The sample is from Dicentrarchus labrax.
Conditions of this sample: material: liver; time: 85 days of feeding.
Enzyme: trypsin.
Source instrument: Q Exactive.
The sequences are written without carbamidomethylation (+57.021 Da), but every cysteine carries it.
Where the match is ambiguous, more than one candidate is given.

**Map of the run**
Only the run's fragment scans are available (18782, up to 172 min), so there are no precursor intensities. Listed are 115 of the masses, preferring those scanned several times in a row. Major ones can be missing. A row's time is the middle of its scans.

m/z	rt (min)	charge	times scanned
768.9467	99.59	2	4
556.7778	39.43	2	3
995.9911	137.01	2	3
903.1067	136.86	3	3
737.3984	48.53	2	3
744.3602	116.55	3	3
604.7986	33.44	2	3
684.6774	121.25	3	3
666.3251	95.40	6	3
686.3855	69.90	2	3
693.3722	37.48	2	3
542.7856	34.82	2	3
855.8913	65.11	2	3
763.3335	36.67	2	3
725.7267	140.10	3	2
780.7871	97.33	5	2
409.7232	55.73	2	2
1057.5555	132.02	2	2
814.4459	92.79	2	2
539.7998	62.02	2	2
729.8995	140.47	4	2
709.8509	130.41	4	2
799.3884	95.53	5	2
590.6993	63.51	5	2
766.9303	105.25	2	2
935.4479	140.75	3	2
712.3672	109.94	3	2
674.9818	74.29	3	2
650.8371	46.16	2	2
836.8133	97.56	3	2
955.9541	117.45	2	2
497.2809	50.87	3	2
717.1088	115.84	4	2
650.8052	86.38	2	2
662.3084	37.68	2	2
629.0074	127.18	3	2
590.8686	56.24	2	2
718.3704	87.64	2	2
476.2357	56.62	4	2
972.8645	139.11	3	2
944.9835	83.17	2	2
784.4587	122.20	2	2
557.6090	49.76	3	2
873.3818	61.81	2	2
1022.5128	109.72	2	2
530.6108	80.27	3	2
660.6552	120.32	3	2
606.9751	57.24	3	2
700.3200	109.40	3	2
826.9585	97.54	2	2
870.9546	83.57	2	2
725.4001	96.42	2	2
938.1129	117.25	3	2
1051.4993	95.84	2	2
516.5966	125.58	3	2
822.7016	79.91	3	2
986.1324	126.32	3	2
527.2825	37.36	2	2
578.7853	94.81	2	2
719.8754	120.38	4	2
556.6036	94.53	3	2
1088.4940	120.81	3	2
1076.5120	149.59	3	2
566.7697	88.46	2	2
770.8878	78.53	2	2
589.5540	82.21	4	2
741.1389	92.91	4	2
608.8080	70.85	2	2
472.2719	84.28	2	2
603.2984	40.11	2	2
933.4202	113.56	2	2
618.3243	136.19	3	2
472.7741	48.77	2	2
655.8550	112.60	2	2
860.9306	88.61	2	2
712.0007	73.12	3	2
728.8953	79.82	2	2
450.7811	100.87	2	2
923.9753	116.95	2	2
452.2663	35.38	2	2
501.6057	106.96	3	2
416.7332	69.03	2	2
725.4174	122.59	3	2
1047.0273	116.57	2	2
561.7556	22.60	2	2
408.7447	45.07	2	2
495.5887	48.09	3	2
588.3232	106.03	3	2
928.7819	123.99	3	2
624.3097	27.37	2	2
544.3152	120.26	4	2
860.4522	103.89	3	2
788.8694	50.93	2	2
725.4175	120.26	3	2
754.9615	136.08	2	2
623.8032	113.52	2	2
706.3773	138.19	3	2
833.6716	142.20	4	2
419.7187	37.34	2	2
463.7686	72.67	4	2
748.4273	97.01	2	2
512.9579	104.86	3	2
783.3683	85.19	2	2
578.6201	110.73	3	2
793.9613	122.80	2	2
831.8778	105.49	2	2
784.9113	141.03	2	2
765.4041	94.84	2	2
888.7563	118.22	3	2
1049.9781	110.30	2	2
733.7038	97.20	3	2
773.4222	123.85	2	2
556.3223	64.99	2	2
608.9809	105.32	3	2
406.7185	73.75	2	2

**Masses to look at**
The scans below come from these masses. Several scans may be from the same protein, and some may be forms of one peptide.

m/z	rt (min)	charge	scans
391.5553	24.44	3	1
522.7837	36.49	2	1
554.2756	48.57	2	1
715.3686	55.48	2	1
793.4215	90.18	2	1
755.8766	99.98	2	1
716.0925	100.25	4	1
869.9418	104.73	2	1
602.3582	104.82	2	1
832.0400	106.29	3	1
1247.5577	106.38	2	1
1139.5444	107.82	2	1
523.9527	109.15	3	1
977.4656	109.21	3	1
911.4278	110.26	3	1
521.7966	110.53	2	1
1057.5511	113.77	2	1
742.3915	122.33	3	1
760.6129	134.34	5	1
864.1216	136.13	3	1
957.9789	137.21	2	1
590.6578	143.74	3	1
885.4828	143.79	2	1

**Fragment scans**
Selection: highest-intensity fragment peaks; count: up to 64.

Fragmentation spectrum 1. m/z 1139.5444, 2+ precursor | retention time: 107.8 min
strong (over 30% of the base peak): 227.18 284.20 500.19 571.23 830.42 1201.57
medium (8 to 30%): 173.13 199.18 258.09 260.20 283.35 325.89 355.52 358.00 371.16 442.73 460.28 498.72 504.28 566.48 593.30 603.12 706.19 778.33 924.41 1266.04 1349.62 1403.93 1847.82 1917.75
Assigned peaks:
830.42 y8+
284.20 b3+
1201.57 y12+
227.18 b2+
500.19 int PCNQ
571.23 int PGTDAE
1847.82 y17+
460.28 y4+
371.16 int PGTD
260.20 y2+
258.09 int PC
924.41 y17++
199.18 a2+
Match: ILGFPCNQFGGQEPGTDAEIK
Probability: 0.90
From: phospholipid-hydroperoxide glutathione peroxidase (A0A8C4NUE5)

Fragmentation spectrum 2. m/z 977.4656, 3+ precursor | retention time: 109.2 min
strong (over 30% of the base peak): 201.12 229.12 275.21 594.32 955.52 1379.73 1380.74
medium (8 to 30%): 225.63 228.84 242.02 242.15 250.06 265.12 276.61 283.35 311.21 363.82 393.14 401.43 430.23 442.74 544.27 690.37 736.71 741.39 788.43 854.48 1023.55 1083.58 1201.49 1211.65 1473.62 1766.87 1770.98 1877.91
Assigned peaks:
229.12 b2+
201.12 a2+
1380.74 y12+ 13C
1379.73 y12+
594.32 y5+
275.21 y2+
955.52 y8+
854.48 y7+
1211.65 y10+
1877.91 y16-NH3+
741.39 y6+
1766.87 y15+
1083.58 y9+
242.15 int LQ
690.37 y12++
393.14 int YND
430.23 y4-NH3+
Match: VEYNDNTSLQWSNPAQQTLFFGDKK
Probability: 0.90
From: Ig-like domain-containing protein (cadm2a, A0A8C4H3B1)

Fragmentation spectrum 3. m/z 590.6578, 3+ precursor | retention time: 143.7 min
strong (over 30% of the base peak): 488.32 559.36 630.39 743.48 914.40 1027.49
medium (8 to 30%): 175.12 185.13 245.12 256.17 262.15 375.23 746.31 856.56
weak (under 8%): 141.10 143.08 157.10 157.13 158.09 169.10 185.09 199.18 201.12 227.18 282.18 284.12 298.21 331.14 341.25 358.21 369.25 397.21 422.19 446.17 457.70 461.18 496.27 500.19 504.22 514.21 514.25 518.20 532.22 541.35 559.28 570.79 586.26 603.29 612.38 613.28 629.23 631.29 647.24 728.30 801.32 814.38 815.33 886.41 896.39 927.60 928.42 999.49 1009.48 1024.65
Assigned peaks:
630.39 y6+
559.36 y5+
914.40 b10+
743.48 y7+
1027.49 b11+
488.32 y4+
746.31 b8+
375.23 y3+
856.56 y8+
175.12 y1+
262.15 y2+
185.13 int AL
256.17 int IAA
245.12 y2-NH3+
157.13 int AL-CO
199.18 int LI-CO
896.39 b10-H2O+
1009.48 b11-H2O+
631.29 b7+
358.21 y3-NH3+
169.10 int PA
728.30 b8-H2O+
446.17 int CGID
227.18 int LI
369.25 int ALIA
282.18 int PAL
158.09 y1-NH3+
1024.65 y10+
284.12 int DPA
603.29 a7+
927.60 y9+
613.28 b7-H2O+
397.21 int IDPA
141.10 int PA-CO
999.49 a11+
886.41 a10+
612.38 y6-H2O+
541.35 y5-H2O+
518.20 b6+
298.21 int ALI
201.12 int IS
157.10 b2+
143.08 int AA
331.14 int CGI
461.18 b5+
500.19 b6-H2O+
Match: VGGSCGIDPALIAAIISR
Probability: 0.99
From: Lysozyme g (A0A8C4GYC0)

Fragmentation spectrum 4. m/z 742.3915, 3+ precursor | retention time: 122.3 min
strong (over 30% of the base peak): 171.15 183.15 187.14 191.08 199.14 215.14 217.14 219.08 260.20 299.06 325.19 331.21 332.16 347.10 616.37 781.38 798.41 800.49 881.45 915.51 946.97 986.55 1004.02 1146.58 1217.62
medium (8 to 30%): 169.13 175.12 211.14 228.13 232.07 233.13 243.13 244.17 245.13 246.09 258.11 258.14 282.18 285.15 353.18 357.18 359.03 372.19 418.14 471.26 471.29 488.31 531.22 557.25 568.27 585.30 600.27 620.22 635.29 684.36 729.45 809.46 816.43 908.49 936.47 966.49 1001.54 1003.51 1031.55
Assigned peaks:
798.41 b9+
171.15 a2+
1146.58 y10+
915.51 y8+
616.37 y5+
1217.62 y11+
986.55 y9+
781.38 b9-NH3+
199.14 b2+
800.49 y7+
325.19 int NPL
260.20 y2+
347.10 int CAD
729.45 y6+
471.26 b5+
418.14 int ACAD
568.27 b7-NH3+
357.18 int QEV
258.11 int ADA
488.31 y4+
282.18 int PLA
585.30 b7+
684.36 b8+
372.19 int VSNA
285.15 int AGGV
Match: VVSNAGGVNPLACADAIQEVIK
Probability: 0.99
From: Uncharacterized protein (lratb.1, A0A8P4G4U9)

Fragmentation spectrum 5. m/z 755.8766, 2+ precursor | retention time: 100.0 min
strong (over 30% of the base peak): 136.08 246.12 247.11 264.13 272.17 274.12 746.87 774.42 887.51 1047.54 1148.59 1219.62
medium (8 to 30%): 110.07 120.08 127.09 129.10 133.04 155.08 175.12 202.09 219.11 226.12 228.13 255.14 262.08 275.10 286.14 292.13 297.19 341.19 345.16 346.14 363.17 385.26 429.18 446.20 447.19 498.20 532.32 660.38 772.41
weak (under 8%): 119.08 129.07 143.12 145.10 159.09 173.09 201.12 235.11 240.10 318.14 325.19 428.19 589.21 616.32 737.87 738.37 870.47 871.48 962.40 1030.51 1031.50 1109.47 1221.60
Assigned peaks:
272.17 y2+
1219.62 y10+
774.42 y6+
264.13 a2+
1148.59 y9+
746.87 p-H2O++
1047.54 y8+
136.08 Y immonium
887.51 y7+
274.12 b2-H2O+
385.26 y3+
175.12 y1+
532.32 y4+
660.38 y5+
292.13 b2+
363.17 b3+
155.08 int AT-H2O
346.14 b3-NH3+
447.19 b4-NH3+
255.14 y2-NH3+
345.16 b3-H2O+
120.08 F immonium
446.20 b4-H2O+
133.04 C(cam) immonium
275.10 b2-NH3+
262.08 int TC
228.13 int LN
145.10 int AT-CO
173.09 int AT
235.11 int YA
962.40 b8-NH3+
1031.50 y8-NH3+ 13C
1030.51 y8-NH3+
870.47 y7-NH3+
1109.47 b9-NH3+
Match: QYATCLNQFLPR
Probability: 0.99
From: Vitamin K-dependent gamma-carboxylase (ggcx, A0A8C4GZB5)

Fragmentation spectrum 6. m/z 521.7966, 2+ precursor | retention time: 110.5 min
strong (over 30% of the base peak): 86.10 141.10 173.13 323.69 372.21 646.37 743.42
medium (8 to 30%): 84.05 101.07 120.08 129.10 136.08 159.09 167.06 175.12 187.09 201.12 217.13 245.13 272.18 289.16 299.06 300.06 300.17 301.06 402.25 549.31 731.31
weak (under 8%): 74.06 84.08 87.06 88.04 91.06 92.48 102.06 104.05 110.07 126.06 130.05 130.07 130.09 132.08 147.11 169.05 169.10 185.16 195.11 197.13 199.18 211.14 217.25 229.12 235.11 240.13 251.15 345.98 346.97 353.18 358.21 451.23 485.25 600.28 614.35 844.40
Assigned peaks:
86.10 L/I immonium
372.21 y7++
646.37 y6+
743.42 y7+
323.69 y6++
272.18 a2+
120.08 F immonium
549.31 y5+
402.25 y4+
300.17 b2+
245.13 int PF
159.09 W immonium
175.12 y1+
217.13 int PF-CO
289.16 y3+
358.21 int PFI
195.11 int PP
Match: LWPPFIGGR
Probability: 0.99
From: Uncharacterized protein (LOC127370663, A0A8P4K7N2)

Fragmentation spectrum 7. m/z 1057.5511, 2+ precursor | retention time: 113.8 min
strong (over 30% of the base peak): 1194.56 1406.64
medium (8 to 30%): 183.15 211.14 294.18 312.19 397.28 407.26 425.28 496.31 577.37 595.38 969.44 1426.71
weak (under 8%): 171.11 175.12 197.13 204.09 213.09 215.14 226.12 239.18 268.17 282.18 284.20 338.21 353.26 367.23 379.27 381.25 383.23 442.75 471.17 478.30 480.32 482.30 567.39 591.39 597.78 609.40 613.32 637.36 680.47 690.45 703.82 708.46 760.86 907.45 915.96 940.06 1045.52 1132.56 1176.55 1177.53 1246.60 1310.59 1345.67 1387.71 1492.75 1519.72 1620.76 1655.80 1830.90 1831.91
Assigned peaks:
1194.56 y10+
1406.64 y12+
294.18 int PLT-H2O
312.19 int PLT
969.44 y8+
577.37 b6-H2O+
211.14 int LP
595.38 b6+
183.15 int LP-CO
425.28 int LPLT
1519.72 y13+
171.11 b2+
1620.76 y14+
381.25 b4+
284.20 b3+
1831.91 y16+ 13C
915.96 y16++
175.12 y1+
1830.90 y16+
637.36 int PLTLPD
708.46 b7+
690.45 b7-H2O+
215.14 int LT
1176.55 y10-H2O+
213.09 int PD
703.82 y12++
226.12 int PQ
353.26 a4+
197.13 int LT-H2O
1177.53 y10-NH3+
567.39 a6+
680.47 a7+
597.78 y10++
Match: AVLPLTLPDPQPSTSCVYR
Probability: 0.99
From: Vitamin K-dependent gamma-carboxylase (ggcx, A0A8C4GZB5)
Probably co-isolated: LSVCYFVNSGSEANDLALR, charge 2, m/z 1058.01; its peaks: y10+ 1045.52, y11+ 1132.56, y12+ 1246.60, y13+ 1345.67, y15+ 1655.80

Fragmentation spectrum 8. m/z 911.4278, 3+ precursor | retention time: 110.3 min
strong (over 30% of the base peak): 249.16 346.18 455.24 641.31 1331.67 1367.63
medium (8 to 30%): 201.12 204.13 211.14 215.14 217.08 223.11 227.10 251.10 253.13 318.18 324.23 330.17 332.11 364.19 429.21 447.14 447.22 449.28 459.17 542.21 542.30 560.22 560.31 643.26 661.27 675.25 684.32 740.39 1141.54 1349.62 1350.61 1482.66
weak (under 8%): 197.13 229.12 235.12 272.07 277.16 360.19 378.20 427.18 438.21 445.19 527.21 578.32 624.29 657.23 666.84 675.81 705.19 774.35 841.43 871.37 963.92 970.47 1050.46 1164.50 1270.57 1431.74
Assigned peaks:
1367.63 y12+
346.18 b3-H2O+
641.31 y5+
455.24 y4+
249.16 int YI-CO
1482.66 y13+
447.14 int DTDD
364.19 b3+
318.18 y3+
1141.54 y10+
215.14 int IT
1350.61 y12-NH3+
684.32 y12++
201.12 b2+
740.39 y6+
332.11 int DTD
217.08 int DT
223.11 int SY-CO
330.17 int TLD
560.31 b5-H2O+
1349.62 y12-H2O+
204.13 y2+
251.10 int SY
459.17 int DDID
227.10 int PE
1270.57 y11+
197.13 int IT-H2O
675.81 y12-NH3++
578.32 b5+
841.43 y7+
229.12 int LD
277.16 int YI
360.19 int YIT-H2O
624.29 y5-NH3+
438.21 y4-NH3+
970.47 y8+
963.92 y17++
445.19 int LDTD
527.21 int PEGNE
378.20 int YIT
Match: LSYITLDTDDIDPEGNETVWHNGK
Probability: 0.99
From: Dimethylglycine dehydrogenase, mitochondrial (dmgdh, A0A8C4DC00)

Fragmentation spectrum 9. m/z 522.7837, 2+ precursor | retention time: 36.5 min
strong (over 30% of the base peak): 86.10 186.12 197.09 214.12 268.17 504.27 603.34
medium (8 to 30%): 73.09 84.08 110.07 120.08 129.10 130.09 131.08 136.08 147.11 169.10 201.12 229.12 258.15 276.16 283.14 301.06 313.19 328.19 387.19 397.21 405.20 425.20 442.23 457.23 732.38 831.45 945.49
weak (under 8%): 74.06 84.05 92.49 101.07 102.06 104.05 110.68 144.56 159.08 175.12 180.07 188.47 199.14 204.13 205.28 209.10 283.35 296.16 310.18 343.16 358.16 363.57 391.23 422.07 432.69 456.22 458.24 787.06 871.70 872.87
Assigned peaks:
214.12 b2+
186.12 a2+
603.34 y5+
197.09 b2-NH3+
504.27 y4+
732.38 y6+
229.12 int VE
147.11 y1+
129.10 y1-H2O+
276.16 y2+
387.19 y3-H2O+
405.20 y3+
258.15 y2-H2O+
831.45 y7+
328.19 int VEV
457.23 int EVVE
84.08 K-NH3 immonium
130.09 y1-NH3+
442.23 b4+
313.19 b3+
425.20 b4-NH3+
945.49 y8+
201.12 int VE-CO
296.16 b3-NH3+
84.05 E-H2O immonium
358.16 int VEE
199.14 int VV
310.18 int VEV-H2O
343.16 int NVE
102.06 E immonium
Match: VNVEVVEEK
Probability: 0.99
From: Vitamin K-dependent gamma-carboxylase (ggcx, A0A8C4GZB5)

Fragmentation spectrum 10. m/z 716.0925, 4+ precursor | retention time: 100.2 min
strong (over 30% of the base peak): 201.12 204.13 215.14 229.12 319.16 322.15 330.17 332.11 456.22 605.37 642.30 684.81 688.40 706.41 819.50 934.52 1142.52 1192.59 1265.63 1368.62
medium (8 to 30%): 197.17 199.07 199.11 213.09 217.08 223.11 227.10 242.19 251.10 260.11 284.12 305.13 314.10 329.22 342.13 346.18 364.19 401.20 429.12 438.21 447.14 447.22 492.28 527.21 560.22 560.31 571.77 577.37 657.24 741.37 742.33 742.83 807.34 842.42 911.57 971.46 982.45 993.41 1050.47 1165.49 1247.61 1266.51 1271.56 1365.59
Assigned peaks:
684.81 y12++
319.16 y3+
605.37 b5+
456.22 y4+
204.13 y2+
642.30 y5+
706.41 b6+
1265.63 b11+
1368.62 y12+
1142.52 y10+
332.11 int DTD
934.52 b8+
688.40 b6-H2O+
201.12 int LS
819.50 b7+
229.12 int LD
330.17 int TLD
215.14 int IT
217.08 int DT
492.28 b4+
314.10 int DTD-H2O
227.10 int PE
842.42 y7+
447.14 int DTDD
577.37 a5+
199.11 int PE-CO
438.21 y4-H2O+
213.09 int DP
364.19 int LSY
742.83 y13++ 13C
741.37 y6+
199.07 int DT-H2O
251.10 int SY
1271.56 y11+
284.12 int PEG
742.33 y13++
1247.61 b11-H2O+
346.18 int LSY-H2O
329.22 b3+
971.46 y8+
223.11 int SY-CO
242.19 b2+
527.21 int PEGNE
342.13 int DPE
571.77 y10++
Match: KLSYITLDTDDIDPEGNETVWHN[Deamidated]GK
Probability: 0.99
From: Dimethylglycine dehydrogenase, mitochondrial (dmgdh, A0A8C4DC00)

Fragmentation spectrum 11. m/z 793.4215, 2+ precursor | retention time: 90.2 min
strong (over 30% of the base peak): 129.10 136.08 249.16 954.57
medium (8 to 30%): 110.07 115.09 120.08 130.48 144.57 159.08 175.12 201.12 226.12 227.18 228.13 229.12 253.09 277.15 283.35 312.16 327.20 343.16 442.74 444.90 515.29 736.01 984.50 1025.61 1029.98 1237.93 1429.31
Assigned peaks:
954.57 y9+
201.12 a2+
1025.61 y10+
175.12 y1+
226.12 int APG
229.12 b2+
343.16 b3+
Match: DLNAM[Oxidation]APGLTIQAVR
Probability: 0.90
From: Erlin-1 (erlin1, A0A8C4DJ37)

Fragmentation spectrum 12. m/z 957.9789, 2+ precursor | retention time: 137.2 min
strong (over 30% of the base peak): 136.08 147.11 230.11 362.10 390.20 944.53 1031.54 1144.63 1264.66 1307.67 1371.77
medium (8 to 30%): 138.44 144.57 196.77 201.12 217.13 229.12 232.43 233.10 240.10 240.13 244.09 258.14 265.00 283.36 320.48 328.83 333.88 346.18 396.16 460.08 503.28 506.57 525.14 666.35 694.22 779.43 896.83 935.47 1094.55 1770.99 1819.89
Assigned peaks:
136.08 Y immonium
147.11 y1+
390.20 y3+
1264.66 y10+
346.18 b3-H2O+
503.28 y4+
201.12 b2+
258.14 y2-NH3+
666.35 y5+
779.43 y6+
1094.55 y8+
Match: ISYTGELGWELYIDQK
Probability: 0.99
From: Dimethylglycine dehydrogenase, mitochondrial (dmgdh, A0A8C4DC00)

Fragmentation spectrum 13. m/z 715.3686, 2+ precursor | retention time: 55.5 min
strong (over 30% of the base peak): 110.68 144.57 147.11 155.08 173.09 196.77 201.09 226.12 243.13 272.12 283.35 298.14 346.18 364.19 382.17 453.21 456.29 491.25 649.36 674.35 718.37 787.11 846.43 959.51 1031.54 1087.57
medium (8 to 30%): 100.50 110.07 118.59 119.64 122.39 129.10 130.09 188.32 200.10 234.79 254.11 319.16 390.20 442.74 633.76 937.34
Assigned peaks:
959.51 y9+
718.37 y7+
1087.57 y11+
272.12 b3+
491.25 y5+
846.43 y8+
382.17 b5-H2O+
173.09 a2+
201.09 b2+
147.11 y1+
453.21 b6-H2O+
129.10 y1-H2O+
390.20 y4+
254.11 b3-H2O+
200.10 int AAG
319.16 y3+
130.09 y1-NH3+
Match: EAAAGALQNITAGDK
Probability: 0.99
From: Plakophilin-3 (A0A8C4FFY5)

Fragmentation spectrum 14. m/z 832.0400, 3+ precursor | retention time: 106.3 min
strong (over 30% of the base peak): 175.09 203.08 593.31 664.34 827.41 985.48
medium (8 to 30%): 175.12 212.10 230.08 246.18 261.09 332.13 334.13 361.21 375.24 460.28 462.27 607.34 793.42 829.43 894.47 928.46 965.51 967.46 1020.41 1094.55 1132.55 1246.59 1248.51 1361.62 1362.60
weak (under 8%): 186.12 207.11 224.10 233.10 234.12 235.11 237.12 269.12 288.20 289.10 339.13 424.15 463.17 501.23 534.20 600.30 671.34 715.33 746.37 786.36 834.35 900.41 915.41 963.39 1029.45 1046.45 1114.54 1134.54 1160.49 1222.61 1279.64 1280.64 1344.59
Assigned peaks:
985.48 y9+
664.34 y6+
827.41 y7+
593.31 y5+
203.08 b2+
175.09 a2+
928.46 y8+
462.27 y4+
261.09 int ME
1132.55 y10+
967.46 y9-H2O+
175.12 y1+
1361.62 y12+
332.13 int MEA
1020.41 b10+
1246.59 y11+
1248.51 b12+
230.08 int DN
375.24 y3+
334.13 b3+
463.17 b4+
834.35 b8+
1344.59 y12-NH3+
233.10 int ME-CO
186.12 int GK
534.20 b5+
288.20 y2+
963.39 b9+
1114.54 y10-H2O+
1160.49 b22++
207.11 int YA-CO
235.11 int YA
Match: AMMEAGKDEGIDNFGTYAMSSLR
Probability: 0.99
From: Dimethylglycine dehydrogenase, mitochondrial (dmgdh, A0A8C4DC00)

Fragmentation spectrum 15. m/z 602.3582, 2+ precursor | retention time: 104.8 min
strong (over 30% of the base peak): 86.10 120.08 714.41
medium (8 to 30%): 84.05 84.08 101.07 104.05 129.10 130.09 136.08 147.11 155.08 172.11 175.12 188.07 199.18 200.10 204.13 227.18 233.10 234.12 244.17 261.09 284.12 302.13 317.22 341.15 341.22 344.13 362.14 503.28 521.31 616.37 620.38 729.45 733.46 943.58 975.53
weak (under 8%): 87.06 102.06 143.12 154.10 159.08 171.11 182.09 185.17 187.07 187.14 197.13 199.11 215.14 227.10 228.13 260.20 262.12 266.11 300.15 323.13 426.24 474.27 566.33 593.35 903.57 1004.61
Assigned peaks:
86.10 L/I immonium
120.08 F immonium
733.46 y6+
147.11 y1+
129.10 y1-H2O+
84.08 K-NH3 immonium
84.05 Q-NH3 immonium
620.38 y5+
172.11 a2+
521.31 y4+
101.07 a1+
341.15 b4-NH3+
130.09 y1-NH3+
284.12 b3-NH3+
200.10 b2+
260.20 y2+
1004.61 y9+
593.35 p-H2O++
87.06 N immonium
182.09 b2-H2O+
903.57 y8+
566.33 b6-H2O+
474.27 int LVNF
Match: QATGILVNFIK
Probability: 0.99
From: Lysozyme g (A0A8C4GYC0)

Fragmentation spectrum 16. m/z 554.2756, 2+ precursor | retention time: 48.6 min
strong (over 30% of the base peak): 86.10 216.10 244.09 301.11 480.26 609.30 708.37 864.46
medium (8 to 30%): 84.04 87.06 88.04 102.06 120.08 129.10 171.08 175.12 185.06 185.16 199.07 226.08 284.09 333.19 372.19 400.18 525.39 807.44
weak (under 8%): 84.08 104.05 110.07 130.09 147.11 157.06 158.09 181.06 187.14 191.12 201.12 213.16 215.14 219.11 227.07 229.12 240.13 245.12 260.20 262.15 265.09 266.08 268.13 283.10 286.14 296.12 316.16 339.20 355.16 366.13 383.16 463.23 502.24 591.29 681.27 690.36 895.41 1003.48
Assigned peaks:
244.09 b2+
708.37 y6+
301.11 b3+
864.46 y8+
216.10 a2+
609.30 y5+
480.26 y4+
102.06 E immonium
226.08 b2-H2O+
87.06 a1+
120.08 F immonium
175.12 y1+
807.44 y7+
400.18 b4+
372.19 a4+
84.04 E-H2O immonium
284.09 b3-NH3+
333.19 y3+
463.23 y4-NH3+
229.12 int VE
383.16 b4-NH3+
227.07 b2-NH3+
245.12 y2-NH3+
268.13 int EGV-H2O
262.15 y2+
316.16 y3-NH3+
591.29 y5-H2O+
201.12 int VE-CO
219.11 int FA
158.09 y1-NH3+
283.10 b3-H2O+
191.12 int FA-CO
286.14 int EGV
690.36 y6-H2O+
Match: NEGVVEFASR
Probability: 0.99
From: Serine/arginine-rich splicing factor 5 (srsf5a, A0A8P4KME3)

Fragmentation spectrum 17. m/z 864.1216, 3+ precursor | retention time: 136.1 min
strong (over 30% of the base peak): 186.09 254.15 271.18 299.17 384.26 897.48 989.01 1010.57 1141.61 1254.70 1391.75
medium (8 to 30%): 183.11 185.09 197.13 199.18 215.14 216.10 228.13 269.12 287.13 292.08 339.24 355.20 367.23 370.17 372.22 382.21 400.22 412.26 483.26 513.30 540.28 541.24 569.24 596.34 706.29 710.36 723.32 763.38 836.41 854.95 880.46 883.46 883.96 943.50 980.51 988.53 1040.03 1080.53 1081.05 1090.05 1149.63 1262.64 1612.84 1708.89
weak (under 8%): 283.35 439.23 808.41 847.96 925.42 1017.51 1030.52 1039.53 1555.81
Assigned peaks:
897.48 y7+
1141.61 y9+
299.17 b4+
271.18 a4+
989.01 y17++
186.09 b3+
1391.75 y11+
1254.70 y10+
1010.57 y8+
384.26 a5+
540.28 y4+
883.96 y15++ 13C
1090.05 y19++
370.17 int TPNG
197.13 int LT-H2O
980.51 y17-NH3++
883.46 y15++
596.34 b7-H2O+
1040.03 y18++ 13C
269.12 int PNG
412.26 b5+
1708.89 y14+
854.95 y14++
215.14 int LT
880.46 y7-NH3+
513.30 b6+
1081.05 y19-H2O++
1039.53 y18++
808.41 b9-NH3+
1030.52 y18-H2O++
439.23 y3+
Match: GGALLTTPNGPGYHIMLPFITTYR
Probability: 0.99
From: Erlin-1 (erlin1, A0A8C4DJ37)

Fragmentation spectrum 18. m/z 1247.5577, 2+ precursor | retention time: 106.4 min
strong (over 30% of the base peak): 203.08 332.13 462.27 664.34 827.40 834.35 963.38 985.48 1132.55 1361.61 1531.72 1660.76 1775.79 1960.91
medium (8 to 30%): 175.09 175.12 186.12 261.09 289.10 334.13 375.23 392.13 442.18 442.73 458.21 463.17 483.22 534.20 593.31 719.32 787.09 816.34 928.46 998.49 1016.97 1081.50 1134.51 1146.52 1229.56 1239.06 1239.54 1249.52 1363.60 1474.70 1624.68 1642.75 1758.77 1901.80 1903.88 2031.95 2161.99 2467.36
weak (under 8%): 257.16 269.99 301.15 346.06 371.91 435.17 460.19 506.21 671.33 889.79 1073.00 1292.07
The same neutral mass as scan 14, in a different charge state and at about the same time. Recurring here: that scan's y4+, y5+, y6+, y7+, y8+, y9+, y10+ and y12+.
Assigned peaks:
1531.72 y14+
1775.79 y16+
1361.61 y12+
985.48 y9+
1660.76 y15+
1960.91 y18+
1132.55 y10+
203.08 b2+
664.34 y6+
332.13 int MEA
834.35 b8+
462.27 y4+
963.38 b9+
827.40 y7+
593.31 y5+
175.12 y1+
2031.95 y19+
463.17 b4+
334.13 b3+
261.09 int ME
1903.88 y17+
928.46 y8+
175.09 a2+
1474.70 y13+
1642.75 y15-H2O+
375.23 y3+
1758.77 y16-NH3+
186.12 int GK
534.20 b5+
816.34 b8-H2O+
392.13 int MME
1146.52 y21++
719.32 b7+
1229.56 y11-NH3+
1901.80 b18+
506.21 a5+
301.15 int GKD
257.16 int AGK
435.17 a4+
Match: AMMEAGKDEGIDNFGTYAMSSLR
Probability: 0.99
From: Dimethylglycine dehydrogenase, mitochondrial (dmgdh, A0A8C4DC00)

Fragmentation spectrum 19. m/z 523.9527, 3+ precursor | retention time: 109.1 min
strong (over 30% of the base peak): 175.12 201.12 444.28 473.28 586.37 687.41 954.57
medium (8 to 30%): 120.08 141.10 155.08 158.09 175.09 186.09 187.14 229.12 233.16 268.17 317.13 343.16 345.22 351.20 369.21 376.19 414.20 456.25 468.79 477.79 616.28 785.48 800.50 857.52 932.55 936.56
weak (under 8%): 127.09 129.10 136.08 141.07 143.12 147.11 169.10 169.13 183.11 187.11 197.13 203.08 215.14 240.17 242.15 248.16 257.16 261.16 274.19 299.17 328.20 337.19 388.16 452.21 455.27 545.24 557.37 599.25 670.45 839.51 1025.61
Relative to scan 11, the neutral mass is about 15.99 Da lighter. Shared peaks include scan 11's b2+, b3+, y1+, y9+ and y10+.
Assigned peaks:
201.12 a2+
473.28 y4+
687.41 y6+
586.37 y5+
954.57 y9+
175.12 y1+
345.22 y3+
187.14 int LT-CO
229.12 b2+
857.52 y8+
414.20 b4+
155.08 int PG
343.16 b3+
186.09 int NA
317.13 int NAM
158.09 y1-NH3+
477.79 y9++
468.79 y9-H2O++
936.56 y9-H2O+
268.17 int PGL
456.25 y4-NH3+
369.21 int PGLT
141.10 int AP-CO
800.50 y7+
175.09 int AM-CO
616.28 b6+
1025.61 y10+
455.27 y4-H2O+
203.08 int AM
127.09 int PG-CO
274.19 y2+
215.14 int LT
839.51 y8-H2O+
599.25 b6-NH3+
299.17 int LNA
545.24 b5+
197.13 int LT-H2O
328.20 y3-NH3+
257.16 y2-NH3+
388.16 int NAMA
169.10 int AP
242.15 int IQ
Match: DLNAMAPGLTIQAVR
Probability: 0.99
From: Erlin-1 (erlin1, A0A8C4DJ37)

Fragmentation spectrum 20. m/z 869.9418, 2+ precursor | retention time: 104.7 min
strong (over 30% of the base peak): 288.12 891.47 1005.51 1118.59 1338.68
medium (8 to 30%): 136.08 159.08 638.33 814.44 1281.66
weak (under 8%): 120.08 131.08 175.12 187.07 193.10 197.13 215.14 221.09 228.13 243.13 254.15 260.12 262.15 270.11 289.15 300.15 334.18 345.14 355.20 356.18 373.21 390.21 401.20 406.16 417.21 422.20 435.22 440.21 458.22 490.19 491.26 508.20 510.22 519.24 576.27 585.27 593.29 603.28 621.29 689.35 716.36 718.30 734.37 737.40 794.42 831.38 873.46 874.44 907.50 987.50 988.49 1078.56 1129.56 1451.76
Assigned peaks:
891.47 y8+
1005.51 y9+
1118.59 y10+
1338.68 y12+
288.12 b3+
638.33 y5+
159.08 b2+
1281.66 y11+
136.08 Y immonium
491.26 y4+
621.29 b6+
334.18 int IGY
794.42 y7+
603.28 b6-H2O+
874.44 y8-NH3+
187.07 int GE
593.29 a6+
988.49 y9-NH3+
737.40 y6+
373.21 a4+
175.12 y1+
401.20 b4+
300.15 int GEI
440.21 b5-H2O+
831.38 b8-NH3+
458.22 b5+
262.15 y2+
243.13 int EI
270.11 b3-H2O+
390.21 y3+
716.36 b7-H2O+
734.37 b7+
228.13 int LN
221.09 int GY
1451.76 y13+
193.10 int GY-CO
873.46 y8-H2O+
120.08 F immonium
215.14 int EI-CO
131.08 a2+
254.15 int PGV
260.12 a3+
987.50 y9-H2O+
Match: TGEIGYLNPGVFTQSR
Probability: 0.99
From: Vitamin K-dependent gamma-carboxylase (ggcx, A0A8C4GZB5)

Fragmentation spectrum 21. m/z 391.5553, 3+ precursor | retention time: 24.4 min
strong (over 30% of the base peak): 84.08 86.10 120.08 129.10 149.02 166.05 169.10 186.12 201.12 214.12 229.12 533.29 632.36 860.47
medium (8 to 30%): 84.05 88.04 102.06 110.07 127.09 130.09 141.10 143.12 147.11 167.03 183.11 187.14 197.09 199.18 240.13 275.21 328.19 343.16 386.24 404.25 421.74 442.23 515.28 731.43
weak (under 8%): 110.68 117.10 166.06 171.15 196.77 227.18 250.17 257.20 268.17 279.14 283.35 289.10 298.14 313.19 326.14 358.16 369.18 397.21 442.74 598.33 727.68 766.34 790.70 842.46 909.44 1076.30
Against scan 9, the neutral mass is about 128.09 Da heavier. Recurring here: that scan's b2+, b3+, b4+ and y1+. Moved by the same mass: scan 9's y2+ to 404.25 (y3+ here), y3+ to 533.29 (y4+ here), y4+ to 632.36 (y5+ here), y5+ to 731.43 (y6+ here), y6+ to 860.47 (y7+ here).
Assigned peaks:
186.12 a2+
129.10 y1-H2O+
214.12 b2+
84.08 K-NH3 immonium
533.29 y4+
632.36 y5+
860.47 y7+
275.21 y2+
147.11 y1+
731.43 y6+
404.25 y3+
102.06 E immonium
197.09 b2-NH3+
343.16 int NVE
130.09 y1-NH3+
515.28 y4-H2O+
84.05 E-H2O immonium
442.23 b4+
386.24 y3-H2O+
421.74 y7-H2O++
328.19 int VEV
842.46 y7-H2O+
313.19 b3+
358.16 int VEE
257.20 y2-H2O+
Match: VNVEVVEEKK
Probability: 0.99
From: Vitamin K-dependent gamma-carboxylase (ggcx, A0A8C4GZB5)

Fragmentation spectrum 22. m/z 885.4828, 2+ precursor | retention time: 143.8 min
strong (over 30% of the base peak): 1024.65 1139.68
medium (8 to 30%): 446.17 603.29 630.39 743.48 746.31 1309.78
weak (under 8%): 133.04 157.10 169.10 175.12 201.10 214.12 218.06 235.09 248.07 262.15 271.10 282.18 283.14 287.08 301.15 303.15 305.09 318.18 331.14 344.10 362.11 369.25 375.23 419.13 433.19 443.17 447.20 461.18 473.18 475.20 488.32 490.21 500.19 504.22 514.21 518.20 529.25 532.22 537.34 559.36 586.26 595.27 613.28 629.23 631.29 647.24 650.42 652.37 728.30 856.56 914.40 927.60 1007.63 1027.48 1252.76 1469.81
The same neutral mass as scan 3, at another charge and at about the same time. The peaks in common include that scan's y3+, y4+, y5+, y6+, y7+, y8+, y9+ and y10+.
Assigned peaks:
1024.65 y10+
1139.68 y11+
1309.78 y13+
630.39 y6+
743.48 y7+
746.31 b8+
603.29 a7+
446.17 int CGID
856.56 y8+
375.23 y3+
1252.76 y12+
559.36 y5+
331.14 int CGI
262.15 y2+
488.32 y4+
500.19 b6-H2O+
927.60 y9+
175.12 y1+
1469.81 y14+
631.29 b7+
613.28 b7-H2O+
133.04 C(cam) immonium
362.11 int GGSC
214.12 b3+
305.09 int GSC
728.30 b8-H2O+
218.06 int CG
301.15 b4+
537.34 int PALIAA
157.10 b2+
283.14 b4-H2O+
248.07 int SC
518.20 b6+
461.18 b5+
443.17 b5-H2O+
287.08 int GSC-H2O
490.21 a6+
282.18 int PAL
369.25 int ALIA
1007.63 y10-NH3+
433.19 a5+
914.40 b10+
1027.48 b11+
169.10 int PA
Match: VGGSCGIDPALIAAIISR
Probability: 0.99
From: Lysozyme g (A0A8C4GYC0)

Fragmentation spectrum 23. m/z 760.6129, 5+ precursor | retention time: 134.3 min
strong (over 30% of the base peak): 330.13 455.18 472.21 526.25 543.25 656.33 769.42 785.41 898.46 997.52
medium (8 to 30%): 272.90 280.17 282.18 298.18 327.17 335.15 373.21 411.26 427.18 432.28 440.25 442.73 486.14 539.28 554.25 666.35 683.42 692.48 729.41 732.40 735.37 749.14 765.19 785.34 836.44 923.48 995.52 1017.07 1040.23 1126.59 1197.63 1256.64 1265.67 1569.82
Assigned peaks:
543.25 y4+
455.18 b4-NH3+
656.33 y5+
769.42 y6+
898.46 y7+
785.41 y13++
472.21 b4+
330.13 int DDV
997.52 y8+
554.25 b5-NH3+
923.48 b9-H2O+
335.15 y2+
666.35 b6-H2O+
1569.82 y13+
1265.67 y22++
298.18 int PTV
411.26 int PTVL
280.17 int PTV-H2O
Match: QIDDVLSVASIKPTVLQVEGHPYLAQVELLAHCR
Probability: 0.90
From: alcohol dehydrogenase (NADP(+)) (akr1a1b, A0A8P4GBU0)

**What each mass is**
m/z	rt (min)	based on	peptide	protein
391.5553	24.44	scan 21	VNVEVVEEKK	ggcx
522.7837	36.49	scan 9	VNVEVVEEK	ggcx
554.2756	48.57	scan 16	NEGVVEFASR	srsf5a
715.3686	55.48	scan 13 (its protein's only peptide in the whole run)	EAAAGALQNITAGDK	Plakophilin-3 (A0A8C4FFY5) (rests on one peptide)
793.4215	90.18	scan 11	DLNAM[Oxidation]APGLTIQAVR	erlin1
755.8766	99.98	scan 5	QYATCLNQFLPR	ggcx
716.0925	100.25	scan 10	KLSYITLDTDDIDPEGNETVWHN[Deamidated]GK	dmgdh
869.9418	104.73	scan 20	TGEIGYLNPGVFTQSR	ggcx
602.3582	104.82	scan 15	QATGILVNFIK	Lysozyme g (A0A8C4GYC0)
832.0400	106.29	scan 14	AMMEAGKDEGIDNFGTYAMSSLR	dmgdh
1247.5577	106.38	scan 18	AMMEAGKDEGIDNFGTYAMSSLR	dmgdh
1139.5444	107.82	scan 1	ILGFPCNQFGGQEPGTDAEIK	phospholipid-hydroperoxide glutathione peroxidase (A0A8C4NUE5)
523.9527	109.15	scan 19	DLNAMAPGLTIQAVR	erlin1
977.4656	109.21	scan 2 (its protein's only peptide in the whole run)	VEYNDNTSLQWSNPAQQTLFFGDKK	cadm2a (rests on one peptide)
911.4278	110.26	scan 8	LSYITLDTDDIDPEGNETVWHNGK	dmgdh
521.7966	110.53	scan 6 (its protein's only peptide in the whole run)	LWPPFIGGR	Uncharacterized protein (A0A8P4K7N2) (rests on one peptide)
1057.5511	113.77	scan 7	AVLPLTLPDPQPSTSCVYR	ggcx
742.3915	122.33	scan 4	VVSNAGGVNPLACADAIQEVIK	lratb.1
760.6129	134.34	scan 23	QIDDVLSVASIKPTVLQVEGHPYLAQVELLAHCR	akr1a1b
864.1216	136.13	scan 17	GGALLTTPNGPGYHIMLPFITTYR	erlin1
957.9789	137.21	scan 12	ISYTGELGWELYIDQK	dmgdh
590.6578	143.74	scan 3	VGGSCGIDPALIAAIISR	Lysozyme g (A0A8C4GYC0)
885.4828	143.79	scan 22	VGGSCGIDPALIAAIISR	Lysozyme g (A0A8C4GYC0)

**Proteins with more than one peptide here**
- Scans 3, 15 and 22: 2 peptides of Lysozyme g (A0A8C4GYC0). These scans cover residues 55-72 and 119-129 of its 190 residues.
- Scans 5, 7, 9, 20 and 21: 5 peptides of Vitamin K-dependent gamma-carboxylase (ggcx, A0A8C4GZB5). These scans cover residues 333-351, 436-451, 462-473 and 576-585 of its 763 residues.
- Scans 8, 10, 12, 14 and 18: 4 peptides of Dimethylglycine dehydrogenase, mitochondrial (dmgdh, A0A8C4DC00). These scans cover residues 679-694, 702-724 and 776-800 of its 870 residues.
- Scans 11, 17 and 19: 2 peptides of Erlin-1 (erlin1, A0A8C4DJ37). These scans cover residues 39-62 and 157-171 of its 406 residues.